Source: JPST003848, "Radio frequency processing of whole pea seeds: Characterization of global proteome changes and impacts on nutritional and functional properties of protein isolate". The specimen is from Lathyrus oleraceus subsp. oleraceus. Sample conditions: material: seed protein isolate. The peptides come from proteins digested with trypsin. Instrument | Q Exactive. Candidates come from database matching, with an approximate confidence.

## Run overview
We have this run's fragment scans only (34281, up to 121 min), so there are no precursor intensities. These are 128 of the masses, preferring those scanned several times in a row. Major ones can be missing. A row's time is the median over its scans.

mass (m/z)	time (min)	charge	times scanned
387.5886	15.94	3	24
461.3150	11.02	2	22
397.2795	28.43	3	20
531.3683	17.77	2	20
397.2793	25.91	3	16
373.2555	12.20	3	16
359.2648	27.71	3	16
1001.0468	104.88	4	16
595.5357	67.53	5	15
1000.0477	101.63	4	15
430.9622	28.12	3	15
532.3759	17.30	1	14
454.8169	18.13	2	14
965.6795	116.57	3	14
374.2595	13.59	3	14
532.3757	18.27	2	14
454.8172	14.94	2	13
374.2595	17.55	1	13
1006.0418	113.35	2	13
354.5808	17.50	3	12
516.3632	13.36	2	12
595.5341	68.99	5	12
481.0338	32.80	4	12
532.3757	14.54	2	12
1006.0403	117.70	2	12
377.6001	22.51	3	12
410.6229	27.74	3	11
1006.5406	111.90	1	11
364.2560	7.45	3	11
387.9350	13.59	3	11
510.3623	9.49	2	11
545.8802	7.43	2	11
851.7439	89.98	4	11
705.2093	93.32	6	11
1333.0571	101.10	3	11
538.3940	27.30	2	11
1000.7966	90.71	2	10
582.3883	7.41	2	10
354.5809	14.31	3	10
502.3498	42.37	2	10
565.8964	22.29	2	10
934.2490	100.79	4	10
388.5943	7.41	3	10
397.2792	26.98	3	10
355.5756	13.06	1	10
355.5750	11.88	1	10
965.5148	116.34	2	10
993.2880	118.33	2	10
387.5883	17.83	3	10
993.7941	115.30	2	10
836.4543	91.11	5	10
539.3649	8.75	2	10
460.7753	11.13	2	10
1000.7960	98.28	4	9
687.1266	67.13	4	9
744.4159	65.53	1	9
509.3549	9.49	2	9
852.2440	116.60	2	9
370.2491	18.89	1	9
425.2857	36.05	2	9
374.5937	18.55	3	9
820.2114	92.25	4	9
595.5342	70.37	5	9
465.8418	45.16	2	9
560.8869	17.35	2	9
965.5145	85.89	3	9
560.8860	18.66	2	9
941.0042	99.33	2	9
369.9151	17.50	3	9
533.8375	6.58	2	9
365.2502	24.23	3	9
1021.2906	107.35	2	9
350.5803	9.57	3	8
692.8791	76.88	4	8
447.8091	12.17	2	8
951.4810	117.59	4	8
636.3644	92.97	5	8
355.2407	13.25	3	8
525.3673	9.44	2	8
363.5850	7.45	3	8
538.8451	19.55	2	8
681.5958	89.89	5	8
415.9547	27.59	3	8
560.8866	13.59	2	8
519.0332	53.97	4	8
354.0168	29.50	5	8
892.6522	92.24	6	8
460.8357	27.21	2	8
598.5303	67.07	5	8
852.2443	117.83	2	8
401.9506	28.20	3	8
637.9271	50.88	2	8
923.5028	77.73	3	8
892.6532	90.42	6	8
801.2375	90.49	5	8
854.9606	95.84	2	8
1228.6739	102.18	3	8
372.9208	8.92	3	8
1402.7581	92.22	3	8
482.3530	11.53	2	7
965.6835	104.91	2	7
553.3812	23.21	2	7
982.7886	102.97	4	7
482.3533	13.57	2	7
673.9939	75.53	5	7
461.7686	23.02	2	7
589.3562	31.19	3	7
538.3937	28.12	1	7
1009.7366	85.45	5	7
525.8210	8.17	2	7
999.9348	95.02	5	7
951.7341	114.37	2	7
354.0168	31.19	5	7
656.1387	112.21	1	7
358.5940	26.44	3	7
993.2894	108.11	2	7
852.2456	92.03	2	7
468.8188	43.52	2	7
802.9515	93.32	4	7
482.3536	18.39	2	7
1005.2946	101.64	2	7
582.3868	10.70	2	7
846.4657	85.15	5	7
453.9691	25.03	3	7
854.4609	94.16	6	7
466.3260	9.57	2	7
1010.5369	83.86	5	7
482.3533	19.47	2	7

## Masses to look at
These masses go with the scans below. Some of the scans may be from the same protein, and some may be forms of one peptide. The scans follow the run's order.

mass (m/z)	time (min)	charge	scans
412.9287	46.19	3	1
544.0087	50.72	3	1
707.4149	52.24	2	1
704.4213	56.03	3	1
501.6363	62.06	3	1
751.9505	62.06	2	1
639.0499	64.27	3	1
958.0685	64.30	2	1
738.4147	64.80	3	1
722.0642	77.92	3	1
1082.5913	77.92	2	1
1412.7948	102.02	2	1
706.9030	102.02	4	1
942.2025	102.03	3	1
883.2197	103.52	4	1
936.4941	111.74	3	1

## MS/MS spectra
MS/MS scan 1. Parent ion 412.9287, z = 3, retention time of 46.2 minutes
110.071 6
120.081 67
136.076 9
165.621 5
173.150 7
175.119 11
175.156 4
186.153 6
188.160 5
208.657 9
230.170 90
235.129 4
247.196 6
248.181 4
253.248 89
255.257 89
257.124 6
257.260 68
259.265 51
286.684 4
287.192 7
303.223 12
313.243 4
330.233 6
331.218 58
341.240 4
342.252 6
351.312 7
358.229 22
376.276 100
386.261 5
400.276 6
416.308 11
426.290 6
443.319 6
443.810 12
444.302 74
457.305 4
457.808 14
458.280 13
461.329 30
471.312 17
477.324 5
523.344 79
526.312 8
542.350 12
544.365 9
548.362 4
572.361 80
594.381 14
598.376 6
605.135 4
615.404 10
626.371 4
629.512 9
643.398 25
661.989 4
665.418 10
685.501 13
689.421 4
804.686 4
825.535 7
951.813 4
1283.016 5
Explained peaks: 376.28 [y1 +K(+229.16)] | 477.32 [y2 +T] | 548.36 [y3 +A] | 358.23 [b1 +(+229.16)-Q] | 471.31 [b2 +I] | 542.35 [b3 +A] | 689.42 [b4 +F] | 330.23 [a1] | 443.32 [a2] | 120.08 [F immonium] | 230.17 [intact tag]
Possible identities:
1) (+229.16)-QIAFATK(+229.16): very strong

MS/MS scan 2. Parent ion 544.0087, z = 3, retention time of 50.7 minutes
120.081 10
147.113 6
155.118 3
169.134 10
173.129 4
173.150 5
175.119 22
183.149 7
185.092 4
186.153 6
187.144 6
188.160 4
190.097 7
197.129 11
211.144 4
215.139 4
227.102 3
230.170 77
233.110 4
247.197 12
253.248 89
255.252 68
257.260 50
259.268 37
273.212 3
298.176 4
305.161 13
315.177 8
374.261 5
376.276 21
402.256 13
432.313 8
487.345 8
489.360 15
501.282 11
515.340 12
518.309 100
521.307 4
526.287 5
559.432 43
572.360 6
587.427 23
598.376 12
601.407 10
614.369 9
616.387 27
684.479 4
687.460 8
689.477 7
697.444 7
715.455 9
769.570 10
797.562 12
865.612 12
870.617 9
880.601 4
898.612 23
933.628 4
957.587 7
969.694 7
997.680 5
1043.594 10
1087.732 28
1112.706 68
Explained peaks: 175.12 [y1 +R] | 518.31 [y4 +PVF] | 1043.59 [y9] | 587.43 [b1 +(+229.16)-K(+229.16)] | 684.48 [b2 +P] | 797.56 [b3 +L] | 898.61 [b4 +T] | 997.68 [b5 +V] | 1112.71 [b6 +D] | 305.16 [y2-NH3] | 501.28 [y4-NH3] | 880.60 [b4-H2O] | 559.43 [a1] | 769.57 [a3] | 870.62 [a4] | 526.29 [int. PLTVD] | 120.08 [F immonium] | 230.17 [intact tag]
Possible identities:
1) (+229.16)-K(+229.16)PLTVDPVFR: very strong

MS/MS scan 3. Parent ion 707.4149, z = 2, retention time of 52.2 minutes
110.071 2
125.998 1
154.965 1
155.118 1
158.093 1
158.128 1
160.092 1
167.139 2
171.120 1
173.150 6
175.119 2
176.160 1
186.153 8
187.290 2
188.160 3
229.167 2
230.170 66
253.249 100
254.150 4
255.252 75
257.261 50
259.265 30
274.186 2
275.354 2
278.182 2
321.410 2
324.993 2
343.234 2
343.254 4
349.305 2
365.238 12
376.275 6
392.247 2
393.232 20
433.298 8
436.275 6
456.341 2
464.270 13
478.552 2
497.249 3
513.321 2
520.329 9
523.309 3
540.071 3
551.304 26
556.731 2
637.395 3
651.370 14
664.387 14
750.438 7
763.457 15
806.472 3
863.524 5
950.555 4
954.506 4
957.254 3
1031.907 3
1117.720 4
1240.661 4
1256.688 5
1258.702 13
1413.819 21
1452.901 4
Explained peaks: 376.28 [y1 +K(+229.16)] | 433.30 [y2 +G] | 520.33 [y3 +S] | 651.37 [y4 +M] | 750.44 [y5 +V] | 863.52 [y6 +L] | 950.56 [y7 +S] | 393.23 [b1 +(+229.16)-Y] | 464.27 [b2 +A] | 551.30 [b3 +S] | 664.39 [b4 +L] | 763.46 [b5 +V] | 365.24 [a1] | 436.28 [a2] | 523.31 [a3] | 1413.82 [parent] | 230.17 [intact tag]
Possible identities:
1) (+229.16)-YASLVMSGK(+229.16): very strong

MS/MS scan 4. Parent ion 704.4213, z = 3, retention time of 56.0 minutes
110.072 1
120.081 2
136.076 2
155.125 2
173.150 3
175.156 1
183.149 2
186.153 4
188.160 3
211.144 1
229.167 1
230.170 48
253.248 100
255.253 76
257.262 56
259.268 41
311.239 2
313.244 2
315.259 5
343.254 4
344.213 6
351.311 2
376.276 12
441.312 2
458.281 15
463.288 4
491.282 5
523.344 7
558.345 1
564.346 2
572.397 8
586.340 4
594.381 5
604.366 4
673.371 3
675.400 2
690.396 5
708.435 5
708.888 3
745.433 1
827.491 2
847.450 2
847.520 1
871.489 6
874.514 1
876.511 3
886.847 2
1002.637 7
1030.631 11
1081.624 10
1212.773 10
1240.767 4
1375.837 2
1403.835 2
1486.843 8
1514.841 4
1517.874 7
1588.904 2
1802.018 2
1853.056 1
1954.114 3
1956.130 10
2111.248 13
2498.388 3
Explained peaks: 376.28 [y1 +K(+229.16)] | 523.34 [y2 +F] | 594.38 [y3 +A] | 871.49 [y5 +YN] | 1081.62 [y7 +PI] | 827.49 [y10 2+ +QSK(+229.16)] | 343.25 [b1 +(+229.16)-L] | 458.28 [b2 +D] | 586.34 [b3 +Q] | 673.37 [b4 +S] | 1030.63 [b5 +K(+229.16)] | 564.35 [b6 2+ +P] | 1240.77 [b7 +I] | 1403.84 [b8 +Y] | 1517.87 [b9 +N] | 1588.90 [b10 +A] | 315.26 [a1] | 558.35 [a3] | 1002.64 [a5] | 1212.77 [a7] | 1375.84 [a8] | 2111.25 [parent] | 120.08 [F immonium] | 136.08 [Y immonium] | 230.17 [intact tag]
Possible identities:
1) (+229.16)-LDQSK(+229.16)PIYNAFK(+229.16): very strong

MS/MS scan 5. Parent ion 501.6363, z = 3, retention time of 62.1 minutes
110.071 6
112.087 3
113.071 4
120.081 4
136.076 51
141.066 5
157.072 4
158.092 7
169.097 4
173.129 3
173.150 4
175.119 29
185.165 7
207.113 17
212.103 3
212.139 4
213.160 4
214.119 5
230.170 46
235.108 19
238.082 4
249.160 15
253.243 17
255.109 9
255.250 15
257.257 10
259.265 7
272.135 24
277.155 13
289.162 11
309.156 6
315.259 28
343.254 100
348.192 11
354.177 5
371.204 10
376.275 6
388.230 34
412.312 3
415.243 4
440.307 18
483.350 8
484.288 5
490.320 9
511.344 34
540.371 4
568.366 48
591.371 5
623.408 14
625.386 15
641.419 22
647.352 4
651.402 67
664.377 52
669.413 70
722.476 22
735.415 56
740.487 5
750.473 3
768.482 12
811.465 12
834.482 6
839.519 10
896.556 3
Explained peaks: 175.12 [y1 +R] | 289.16 [y2 +N] | 388.23 [y3 +V] | 664.38 [y5 +YL] | 735.42 [y6 +A] | 834.48 [y7 +V] | 343.25 [b1 +(+229.16)-L] | 440.31 [b2 +P] | 511.34 [b3 +A] | 568.37 [b4 +G] | 669.41 [b5 +T] | 768.48 [b6 +V] | 839.52 [b7 +A] | 158.09 [y1-NH3] | 272.14 [y2-NH3] | 371.20 [y3-NH3] | 484.29 [y4-NH3] | 647.35 [y5-NH3] | 651.40 [b5-H2O] | 750.47 [b6-H2O] | 315.26 [a1] | 412.31 [a2] | 483.35 [a3] | 540.37 [a4] | 641.42 [a5] | 740.49 [a6] | 169.10 [int. PA] | 185.17 [int. LV-CO] | 207.11 [int. AY-CO] | 213.16 [int. LV] | 214.12 [int. VN] | 235.11 [int. AY] | 249.16 [int. YL-CO] | 277.16 [int. YL] | 348.19 [int. AYL] | 112.09 [R-NH3 immonium] | 136.08 [Y immonium] | 230.17 [intact tag]
Possible identities:
1) (+229.16)-LPAGTVAYLVNR: moderate

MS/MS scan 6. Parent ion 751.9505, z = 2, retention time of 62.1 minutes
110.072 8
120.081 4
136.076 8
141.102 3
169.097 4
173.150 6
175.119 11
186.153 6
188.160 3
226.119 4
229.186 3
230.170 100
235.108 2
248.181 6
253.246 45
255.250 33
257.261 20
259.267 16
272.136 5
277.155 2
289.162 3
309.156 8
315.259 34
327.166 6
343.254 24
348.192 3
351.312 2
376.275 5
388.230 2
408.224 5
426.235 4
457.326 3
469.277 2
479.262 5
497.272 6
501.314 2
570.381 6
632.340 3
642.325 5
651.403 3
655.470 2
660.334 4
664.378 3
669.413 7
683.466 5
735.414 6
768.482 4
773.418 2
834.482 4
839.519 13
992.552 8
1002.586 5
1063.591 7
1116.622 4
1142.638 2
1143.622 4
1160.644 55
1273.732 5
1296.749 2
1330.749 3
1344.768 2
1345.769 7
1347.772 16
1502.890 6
Explained peaks: 175.12 [y1 +R] | 289.16 [y2 +N] | 388.23 [y3 +V] | 501.31 [y4 +L] | 664.38 [y5 +Y] | 735.41 [y6 +A] | 834.48 [y7 +V] | 992.55 [y9 +GT] | 1063.59 [y10 +A] | 1160.64 [y11 +P] | 343.25 [b1 +(+229.16)-L] | 669.41 [b5] | 768.48 [b6 +V] | 839.52 [b7 +A] | 1002.59 [b8 +Y] | 272.14 [y2-NH3] | 1142.64 [y11-H2O] | 1143.62 [y11-NH3] | 651.40 [b5-H2O] | 315.26 [a1] | 1502.89 [parent] | 226.12 [int. PAG] | 327.17 [int. PAGT] | 348.19 [int. AYL] | 426.24 [int. PAGTV] | 497.27 [int. PAGTVA] | 136.08 [Y immonium] | 230.17 [intact tag]
Possible identities:
1) (+229.16)-LPAGTVAYLVNR: moderate

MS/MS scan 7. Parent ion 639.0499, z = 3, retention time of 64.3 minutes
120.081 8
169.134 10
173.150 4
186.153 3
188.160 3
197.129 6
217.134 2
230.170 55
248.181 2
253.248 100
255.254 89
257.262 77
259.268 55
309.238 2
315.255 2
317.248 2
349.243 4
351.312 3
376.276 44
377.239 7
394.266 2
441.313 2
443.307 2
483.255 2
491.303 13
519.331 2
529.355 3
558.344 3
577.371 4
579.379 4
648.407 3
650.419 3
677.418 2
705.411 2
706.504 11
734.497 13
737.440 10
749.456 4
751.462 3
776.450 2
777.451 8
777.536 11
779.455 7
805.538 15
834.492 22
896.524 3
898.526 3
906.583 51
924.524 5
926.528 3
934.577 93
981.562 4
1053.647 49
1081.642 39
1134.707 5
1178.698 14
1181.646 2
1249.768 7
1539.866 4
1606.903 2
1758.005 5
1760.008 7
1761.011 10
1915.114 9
Explained peaks: 376.28 [y1 +K(+229.16)] | 491.30 [y2 +D] | 737.44 [y4 +VF] | 834.49 [y5 +P] | 981.56 [y6 +F] | 1181.65 [y8 +AE] | 377.24 [b1 +(+229.16)-F] | 734.50 [b2 +K(+229.16)] | 805.54 [b3 +A] | 934.58 [b4 +E] | 1081.64 [b5 +F] | 1178.70 [b6 +P] | 1539.87 [b9 +VFD] | 394.27 [b3-H2O 2+] | 349.24 [a1] | 706.50 [a2] | 777.54 [a3] | 906.58 [a4] | 1053.65 [a5] | 558.34 [int. K(+229.16)AE] | 705.41 [int. K(+229.16)AEF] | 120.08 [F immonium] | 230.17 [intact tag]
Possible identities:
1) (+229.16)-FK(+229.16)AEFPVFDK(+229.16): very strong

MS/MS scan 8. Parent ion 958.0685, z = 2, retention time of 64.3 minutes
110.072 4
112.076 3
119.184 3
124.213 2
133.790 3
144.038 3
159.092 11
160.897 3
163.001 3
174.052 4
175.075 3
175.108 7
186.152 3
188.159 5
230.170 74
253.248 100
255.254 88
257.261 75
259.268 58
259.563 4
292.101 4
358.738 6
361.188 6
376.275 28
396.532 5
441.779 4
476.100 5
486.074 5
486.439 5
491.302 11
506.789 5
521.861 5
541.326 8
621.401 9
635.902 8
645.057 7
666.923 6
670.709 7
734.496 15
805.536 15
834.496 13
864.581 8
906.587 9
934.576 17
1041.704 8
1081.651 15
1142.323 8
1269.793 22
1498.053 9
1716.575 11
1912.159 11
The same neutral mass as scan 7, in a different charge state and at about the same time. The peaks in common include that scan's b2, b3, b4, b5, y1, y2 and y5.
Explained peaks: 376.28 [y1 +K(+229.16)] | 491.30 [y2 +D] | 834.50 [y5 +PVF] | 734.50 [b2 +(+229.16)-FK(+229.16)] | 805.54 [b3 +A] | 934.58 [b4 +E] | 1081.65 [b5 +F] | 541.33 [b5 2+] | 906.59 [a4] | 230.17 [intact tag]
Possible identities:
1) (+229.16)-FK(+229.16)AEFPVFDK(+229.16): very strong

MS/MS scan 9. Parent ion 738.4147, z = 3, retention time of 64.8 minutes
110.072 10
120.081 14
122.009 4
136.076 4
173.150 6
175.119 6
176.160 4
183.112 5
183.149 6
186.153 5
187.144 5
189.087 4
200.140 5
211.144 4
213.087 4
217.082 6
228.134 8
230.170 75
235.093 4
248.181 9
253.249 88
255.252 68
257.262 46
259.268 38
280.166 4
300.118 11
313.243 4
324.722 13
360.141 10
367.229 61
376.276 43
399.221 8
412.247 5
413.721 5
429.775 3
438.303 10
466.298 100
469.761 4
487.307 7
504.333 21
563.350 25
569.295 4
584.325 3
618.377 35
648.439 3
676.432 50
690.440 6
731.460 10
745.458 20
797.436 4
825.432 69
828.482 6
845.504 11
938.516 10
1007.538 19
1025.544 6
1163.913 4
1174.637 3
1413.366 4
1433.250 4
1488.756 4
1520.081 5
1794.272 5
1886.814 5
Explained peaks: 376.28 [y1 +K[+229.1629]] | 504.33 [y2 +Q] | 618.38 [y3 +N] | 731.46 [y4 +L] | 845.50 [y5 +N] | 367.23 [b1 +[+229.1629]-H] | 466.30 [b2 +V] | 563.35 [b3 +P] | 676.43 [b4 +L] | 825.43 [b5 +C[+45.9877]] | 938.52 [b6 +I] | 469.76 [b6 2+] | 1025.54 [b7 +S] | 487.31 [y2-NH3] | 828.48 [y5-NH3] | 1007.54 [b7-H2O] | 438.30 [a2] | 648.44 [a4] | 797.44 [a5] | 183.15 [int. PL-CO] | 189.09 [int. SE-CO] | 200.14 [int. LN-CO] | 211.14 [int. PL] | 217.08 [int. SE] | 228.13 [int. LN] | 360.14 [int. PLC[+45.9877]] | 110.07 [H immonium] | 230.17 [intact tag]
Possible identities:
1) [+229.1629]-HVPLC[+45.9877]ISETLNLNQK[+229.1629]: strong

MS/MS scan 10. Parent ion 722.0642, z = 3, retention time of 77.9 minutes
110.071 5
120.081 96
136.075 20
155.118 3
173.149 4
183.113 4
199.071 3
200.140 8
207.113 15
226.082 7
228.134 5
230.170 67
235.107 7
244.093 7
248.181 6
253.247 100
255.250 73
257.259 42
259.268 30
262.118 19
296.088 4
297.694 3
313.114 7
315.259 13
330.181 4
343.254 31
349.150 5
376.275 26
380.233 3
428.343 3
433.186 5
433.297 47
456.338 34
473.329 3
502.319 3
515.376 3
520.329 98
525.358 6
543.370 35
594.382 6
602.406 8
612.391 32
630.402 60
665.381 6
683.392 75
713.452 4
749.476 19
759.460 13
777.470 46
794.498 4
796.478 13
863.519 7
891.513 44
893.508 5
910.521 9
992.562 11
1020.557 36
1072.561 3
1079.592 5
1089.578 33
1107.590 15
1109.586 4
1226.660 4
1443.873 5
Explained peaks: 376.28 [y1 +K(+229.16)] | 433.30 [y2 +G] | 520.33 [y3 +S] | 683.39 [y4 +Y] | 796.48 [y5 +L] | 910.52 [y6 +N] | 343.25 [b1 +(+229.16)-L] | 456.34 [b2 +L] | 543.37 [b3 +S] | 630.40 [b4 +S] | 777.47 [b5 +F] | 891.51 [b6 +N] | 1020.56 [b7 +E] | 1107.59 [b8 +S] | 502.32 [y3-H2O] | 665.38 [y4-H2O] | 525.36 [b3-H2O] | 612.39 [b4-H2O] | 759.46 [b5-H2O] | 1089.58 [b8-H2O] | 315.26 [a1] | 428.34 [a2] | 515.38 [a3] | 602.41 [a4] | 749.48 [a5] | 863.52 [a6] | 992.56 [a7] | 1079.59 [a8] | 200.14 [int. NL-CO] | 207.11 [int. SF-CO] | 226.08 [int. NE-H2O] | 228.13 [int. NL] | 235.11 [int. SF] | 244.09 [int. NE] | 262.12 [int. FN] | 349.15 [int. SFN] | 120.08 [F immonium] | 136.08 [Y immonium] | 230.17 [intact tag]
Possible identities:
1) (+229.16)-LLSSFNESFNLYSGK(+229.16): very strong

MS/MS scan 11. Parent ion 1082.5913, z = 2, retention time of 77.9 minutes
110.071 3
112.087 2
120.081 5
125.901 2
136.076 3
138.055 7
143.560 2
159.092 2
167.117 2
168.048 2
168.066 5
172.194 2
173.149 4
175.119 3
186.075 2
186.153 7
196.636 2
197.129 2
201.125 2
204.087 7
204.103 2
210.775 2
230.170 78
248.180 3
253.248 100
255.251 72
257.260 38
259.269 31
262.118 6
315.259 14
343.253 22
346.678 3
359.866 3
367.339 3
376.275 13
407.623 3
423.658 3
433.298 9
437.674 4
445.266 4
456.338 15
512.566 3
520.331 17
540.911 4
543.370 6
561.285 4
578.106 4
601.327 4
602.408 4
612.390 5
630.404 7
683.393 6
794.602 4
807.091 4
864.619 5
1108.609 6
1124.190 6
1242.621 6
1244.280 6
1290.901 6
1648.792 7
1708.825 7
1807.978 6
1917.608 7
The same neutral mass as scan 10, at another charge and at about the same time. The peaks in common include that scan's b1, b2, b3, b4, y1, y2, y3 and y4.
Explained peaks: 376.28 [y1 +K(+229.16)] | 433.30 [y2 +G] | 520.33 [y3 +S] | 683.39 [y4 +Y] | 1708.83 [y13] | 343.25 [b1 +(+229.16)-L] | 456.34 [b2 +L] | 543.37 [b3 +S] | 630.40 [b4 +S] | 612.39 [b4-H2O] | 315.26 [a1] | 602.41 [a4] | 120.08 [F immonium] | 136.08 [Y immonium] | 230.17 [intact tag]
Possible identities:
1) (+229.16)-LLSSFNESFNLYSGK(+229.16): very strong

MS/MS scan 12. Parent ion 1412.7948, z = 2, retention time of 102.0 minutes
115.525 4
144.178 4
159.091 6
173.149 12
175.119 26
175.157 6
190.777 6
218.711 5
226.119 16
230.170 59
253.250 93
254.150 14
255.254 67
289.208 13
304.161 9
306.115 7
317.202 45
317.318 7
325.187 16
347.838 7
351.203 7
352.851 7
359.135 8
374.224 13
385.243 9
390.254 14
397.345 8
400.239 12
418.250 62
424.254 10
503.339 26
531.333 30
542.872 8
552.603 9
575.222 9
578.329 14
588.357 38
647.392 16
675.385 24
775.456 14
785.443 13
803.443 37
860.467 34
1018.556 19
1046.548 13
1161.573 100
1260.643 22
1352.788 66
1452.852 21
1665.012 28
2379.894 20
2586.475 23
Explained peaks: 175.12 [y1 +R] | 304.16 [y2 +E] | 1352.79 [y13] | 317.20 [b1 +(+229.16)-S] | 418.25 [b2 +T] | 531.33 [b3 +L] | 588.36 [b4 +G] | 675.39 [b5 +S] | 803.44 [b6 +Q] | 860.47 [b7 +G] | 1046.55 [b8 +W] | 1161.57 [b9 +D] | 1260.64 [b10 +V] | 400.24 [b2-H2O] | 289.21 [a1] | 390.25 [a2] | 503.34 [a3] | 647.39 [a5] | 775.46 [a6] | 1018.56 [a8] | 226.12 [int. PGA] | 254.15 [int. VPG] | 325.19 [int. VPGA] | 359.14 [int. GWD] | 385.24 [int. LGTL] | 159.09 [W immonium] | 230.17 [intact tag]
Possible identities:
1) (+229.16)-STLGSQGWDVIVPGAVLGTLLQVER: very strong

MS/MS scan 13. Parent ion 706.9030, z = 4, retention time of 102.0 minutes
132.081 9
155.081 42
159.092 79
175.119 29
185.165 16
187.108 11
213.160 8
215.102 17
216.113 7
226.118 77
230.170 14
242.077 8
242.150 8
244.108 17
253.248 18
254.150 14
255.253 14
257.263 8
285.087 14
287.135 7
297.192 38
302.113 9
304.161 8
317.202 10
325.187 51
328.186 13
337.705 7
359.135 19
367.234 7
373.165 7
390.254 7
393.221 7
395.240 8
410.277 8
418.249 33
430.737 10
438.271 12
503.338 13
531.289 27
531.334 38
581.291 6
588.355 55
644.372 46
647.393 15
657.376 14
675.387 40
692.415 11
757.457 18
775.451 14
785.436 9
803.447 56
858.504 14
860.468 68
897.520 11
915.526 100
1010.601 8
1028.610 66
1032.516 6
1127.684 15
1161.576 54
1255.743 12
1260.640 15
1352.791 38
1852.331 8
The same neutral mass as scan 12, at another charge and at about the same time. Recurring here: scan 12's b5, b6, b7, b9, b10, y1, y2 and y13.
Explained peaks: 175.12 [y1 +R] | 304.16 [y2 +E] | 531.29 [y4 +QV] | 644.37 [y5 +L] | 757.46 [y6 +L] | 858.50 [y7 +T] | 915.53 [y8 +G] | 1028.61 [y9 +L] | 1127.68 [y10 +V] | 1255.74 [y12 +GA] | 1352.79 [y13 +P] | 317.20 [b1 +(+229.16)-S] | 418.25 [b2 +T] | 531.33 [b3 +L] | 588.36 [b4 +G] | 675.39 [b5 +S] | 803.45 [b6 +Q] | 860.47 [b7 +G] | 1161.58 [b9 +WD] | 1260.64 [b10 +V] | 287.14 [y2-NH3] | 897.52 [y8-H2O] | 1010.60 [y9-H2O] | 657.38 [b5-H2O] | 785.44 [b6-H2O] | 390.25 [a2] | 503.34 [a3] | 647.39 [a5] | 775.45 [a6] | 155.08 [int. PG] | 185.17 [int. VI-CO] | 187.11 [int. DV-CO] | 213.16 [int. VI] | 215.10 [int. DV] | 216.11 [int. GW-CO] | 226.12 [int. PGA] | 242.15 [int. LQ] | 244.11 [int. GW] | 254.15 [int. VPG] | 302.11 [int. WD] | 325.19 [int. VPGA] | 328.19 [int. DVI] | 359.14 [int. GWD] | 367.23 [int. IVPG] | 438.27 [int. PGAVL] | 159.09 [W immonium] | 230.17 [intact tag]
Possible identities:
1) (+229.16)-STLGSQGWDVIVPGAVLGTLLQVER: very strong

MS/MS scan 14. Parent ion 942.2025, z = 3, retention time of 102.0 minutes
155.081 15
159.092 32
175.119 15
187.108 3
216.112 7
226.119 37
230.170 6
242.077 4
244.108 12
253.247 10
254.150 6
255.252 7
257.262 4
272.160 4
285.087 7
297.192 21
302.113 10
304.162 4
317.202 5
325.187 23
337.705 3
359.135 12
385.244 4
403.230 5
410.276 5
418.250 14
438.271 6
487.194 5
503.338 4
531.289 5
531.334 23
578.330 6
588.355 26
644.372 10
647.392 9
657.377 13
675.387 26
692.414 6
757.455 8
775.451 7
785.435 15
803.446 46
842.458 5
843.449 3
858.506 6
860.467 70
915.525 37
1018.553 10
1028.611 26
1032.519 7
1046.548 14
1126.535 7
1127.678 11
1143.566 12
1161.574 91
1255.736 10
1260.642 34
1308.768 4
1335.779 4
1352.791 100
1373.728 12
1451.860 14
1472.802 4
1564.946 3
The same neutral mass as scan 13, at another charge and at about the same time. Shared peaks include scan 13's y5, y6, y7, y8, y9, y10, y12 and y13.
Explained peaks: 175.12 [y1 +R] | 304.16 [y2 +E] | 403.23 [y3 +V] | 531.29 [y4 +Q] | 644.37 [y5 +L] | 757.46 [y6 +L] | 858.51 [y7 +T] | 915.53 [y8 +G] | 1028.61 [y9 +L] | 1127.68 [y10 +V] | 1255.74 [y12 +GA] | 1352.79 [y13 +P] | 1451.86 [y14 +V] | 1564.95 [y15 +I] | 317.20 [b1 +(+229.16)-S] | 418.25 [b2 +T] | 531.33 [b3 +L] | 588.36 [b4 +G] | 675.39 [b5 +S] | 803.45 [b6 +Q] | 860.47 [b7 +G] | 1046.55 [b8 +W] | 1161.57 [b9 +D] | 1260.64 [b10 +V] | 1373.73 [b11 +I] | 1472.80 [b12 +V] | 657.38 [b5-H2O] | 785.44 [b6-H2O] | 842.46 [b7-H2O] | 1143.57 [b9-H2O] | 503.34 [a3] | 647.39 [a5] | 775.45 [a6] | 1018.55 [a8] | 155.08 [int. PG] | 216.11 [int. GW-CO] | 226.12 [int. PGA] | 244.11 [int. GW] | 254.15 [int. VPG] | 272.16 [int. TLG] | 302.11 [int. WD] | 325.19 [int. VPGA] | 359.14 [int. GWD] | 385.24 [int. LGTL] | 438.27 [int. PGAVL] | 487.19 [int. QGWD] | 159.09 [W immonium] | 230.17 [intact tag]
Possible identities:
1) (+229.16)-STLGSQGWDVIVPGAVLGTLLQVER: very strong

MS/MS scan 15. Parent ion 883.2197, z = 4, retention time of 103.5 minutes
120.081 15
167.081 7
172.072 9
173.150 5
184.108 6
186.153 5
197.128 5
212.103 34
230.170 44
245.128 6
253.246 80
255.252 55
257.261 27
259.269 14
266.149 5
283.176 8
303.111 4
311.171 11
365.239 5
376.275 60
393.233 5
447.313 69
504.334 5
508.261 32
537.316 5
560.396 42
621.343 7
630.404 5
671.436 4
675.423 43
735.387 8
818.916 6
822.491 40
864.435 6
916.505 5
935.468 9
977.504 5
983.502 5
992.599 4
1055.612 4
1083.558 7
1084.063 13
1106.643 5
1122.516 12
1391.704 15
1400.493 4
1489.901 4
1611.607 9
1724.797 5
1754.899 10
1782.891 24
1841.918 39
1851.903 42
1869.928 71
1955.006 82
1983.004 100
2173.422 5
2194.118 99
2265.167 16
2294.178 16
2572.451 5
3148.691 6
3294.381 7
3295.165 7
Explained peaks: 376.28 [y1 +K(+229.16)] | 447.31 [y2 +A] | 560.40 [y3 +L] | 675.42 [y4 +D] | 822.49 [y5 +F] | 992.60 [y7 +GL] | 1106.64 [y8 +N] | 393.23 [b1 +(+229.16)-Y] | 508.26 [b2 +D] | 621.34 [b3 +I] | 735.39 [b4 +N] | 864.44 [b5 +E] | 1122.52 [b7 +EE] | 1391.70 [b9 +LR] | 1782.89 [b12 +PFF] | 1869.93 [b13 +S] | 935.47 [b13 2+] | 1983.00 [b14 +L] | 2194.12 [b16 +PN] | 1851.90 [b13-H2O] | 983.50 [b14-NH3 2+] | 365.24 [a1] | 1754.90 [a12] | 1841.92 [a13] | 1955.01 [a14] | 172.07 [int. NG] | 184.11 [int. PN-CO] | 212.10 [int. PN] | 245.13 [int. PF] | 303.11 [int. MNG] | 311.17 [int. PNV] | 120.08 [F immonium] | 230.17 [intact tag]
Possible identities:
1) (+229.16)-YDINEEELRPFFSLPNVMNGLFDLAK(+229.16): very strong

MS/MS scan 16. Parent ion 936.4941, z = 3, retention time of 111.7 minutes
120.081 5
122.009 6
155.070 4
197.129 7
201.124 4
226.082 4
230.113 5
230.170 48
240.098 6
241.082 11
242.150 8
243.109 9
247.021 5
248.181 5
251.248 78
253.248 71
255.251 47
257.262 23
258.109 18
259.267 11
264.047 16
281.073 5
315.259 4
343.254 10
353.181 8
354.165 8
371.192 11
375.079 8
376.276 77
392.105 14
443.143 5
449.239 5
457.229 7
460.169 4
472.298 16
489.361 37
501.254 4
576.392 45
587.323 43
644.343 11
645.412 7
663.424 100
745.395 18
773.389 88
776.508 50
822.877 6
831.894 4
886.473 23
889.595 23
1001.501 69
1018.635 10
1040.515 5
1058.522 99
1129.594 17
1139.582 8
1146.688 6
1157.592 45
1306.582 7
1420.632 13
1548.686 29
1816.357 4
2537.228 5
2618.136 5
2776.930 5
Explained peaks: 376.28 [y1 +K[+229.1629]] | 489.36 [y2 +L] | 576.39 [y3 +S] | 663.42 [y4 +S] | 776.51 [y5 +I] | 889.60 [y6 +L] | 1018.64 [y7 +E] | 1146.69 [y8 +Q] | 343.25 [b1 +[+229.1629]-L] | 472.30 [b2 +E] | 587.32 [b3 +D] | 644.34 [b4 +G] | 773.39 [b5 +E] | 886.47 [b6 +L] | 1001.50 [b7 +D] | 1058.52 [b8 +G] | 1157.59 [b9 +V] | 1306.58 [b10 +C[+45.9877]] | 1420.63 [b11 +N] | 1548.69 [b12 +Q] | 645.41 [y4-H2O] | 1040.52 [b8-H2O] | 1139.58 [b9-H2O] | 315.26 [a1] | 745.40 [a5] | 1129.59 [a9] | 201.12 [int. IS] | 230.11 [int. QE-CO] | 240.10 [int. QE-H2O] | 242.15 [int. QL] | 243.11 [int. NQ] | 258.11 [int. QE] | 264.05 [int. C[+45.9877]N] | 353.18 [int. LQE-H2O] | 371.19 [int. LQE] | 392.11 [int. C[+45.9877]NQ] | 230.17 [intact tag]
Possible identities:
1) [+229.1629]-LEDGELDGVC[+45.9877]NQLQELISSLK[+229.1629]: strong

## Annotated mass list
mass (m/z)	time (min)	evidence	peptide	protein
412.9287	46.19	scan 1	(+229.16)-QIAFATK(+229.16)	Carbamoyl phosphate synthase arginine-specific large chain, chloroplastic (A0A9D5AP59)
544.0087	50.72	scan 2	(+229.16)-K(+229.16)PLTVDPVFR	a variant or close relative of CBM20 domain-containing protein (A0A9D4WIK2)
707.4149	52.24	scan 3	(+229.16)-YASLVMSGK(+229.16)	Carbamoyl phosphate synthase arginine-specific large chain, chloroplastic (A0A9D5AP59)
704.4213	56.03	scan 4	(+229.16)-LDQSK(+229.16)PIYNAFK(+229.16)	oligopeptidase A (A0A9D5BCB2)
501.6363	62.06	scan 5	(+229.16)-LPAGTVAYLVNR (uncertain)	-
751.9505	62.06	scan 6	(+229.16)-LPAGTVAYLVNR (uncertain)	-
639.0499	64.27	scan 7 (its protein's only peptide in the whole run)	(+229.16)-FK(+229.16)AEFPVFDK(+229.16)	Glutathione peroxidase (A0A9D4ZU59) (rests on one peptide)
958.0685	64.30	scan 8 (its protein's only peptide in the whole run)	(+229.16)-FK(+229.16)AEFPVFDK(+229.16)	Glutathione peroxidase (A0A9D4ZU59) (rests on one peptide)
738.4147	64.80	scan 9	[+229.1629]-HVPLC[+45.9877]ISETLNLNQK[+229.1629]	phenylalanine ammonia-lyase (A0A9D4W4V8)
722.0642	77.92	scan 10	(+229.16)-LLSSFNESFNLYSGK(+229.16)	phenylalanine ammonia-lyase (A0A9D4W4V8)
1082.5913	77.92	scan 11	(+229.16)-LLSSFNESFNLYSGK(+229.16)	phenylalanine ammonia-lyase (A0A9D4W4V8)
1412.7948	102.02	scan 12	(+229.16)-STLGSQGWDVIVPGAVLGTLLQVER	CBM20 domain-containing protein (A0A9D4WIK2)
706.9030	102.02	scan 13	(+229.16)-STLGSQGWDVIVPGAVLGTLLQVER	CBM20 domain-containing protein (A0A9D4WIK2)
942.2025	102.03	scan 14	(+229.16)-STLGSQGWDVIVPGAVLGTLLQVER	CBM20 domain-containing protein (A0A9D4WIK2)
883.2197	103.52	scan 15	(+229.16)-YDINEEELRPFFSLPNVMNGLFDLAK(+229.16)	oligopeptidase A (A0A9D5BCB2)
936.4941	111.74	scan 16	[+229.1629]-LEDGELDGVC[+45.9877]NQLQELISSLK[+229.1629]	CBM20 domain-containing protein (A0A9D4WIK2)

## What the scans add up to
- Scans 1 and 3: 2 peptides of Carbamoyl phosphate synthase arginine-specific large chain, chloroplastic (KIW84_057661, A0A9D5AP59). These scans cover residues 578-584 and 955-963 of its 1169 residues.
- Scans 2, 12, 13, 14 and 16: 3 peptides of CBM20 domain-containing protein (KIW84_066600, A0A9D4WIK2) or of its close relatives.
- Scans 4 and 15: 2 peptides of oligopeptidase A (KIW84_023900, A0A9D5BCB2). These scans cover residues 193-204 and 442-467 of its 787 residues.
- Scans 9, 10 and 11: 2 peptides of phenylalanine ammonia-lyase (KIW84_062289, A0A9D4W4V8). These scans cover residues 83-97 and 292-306 of its 739 residues.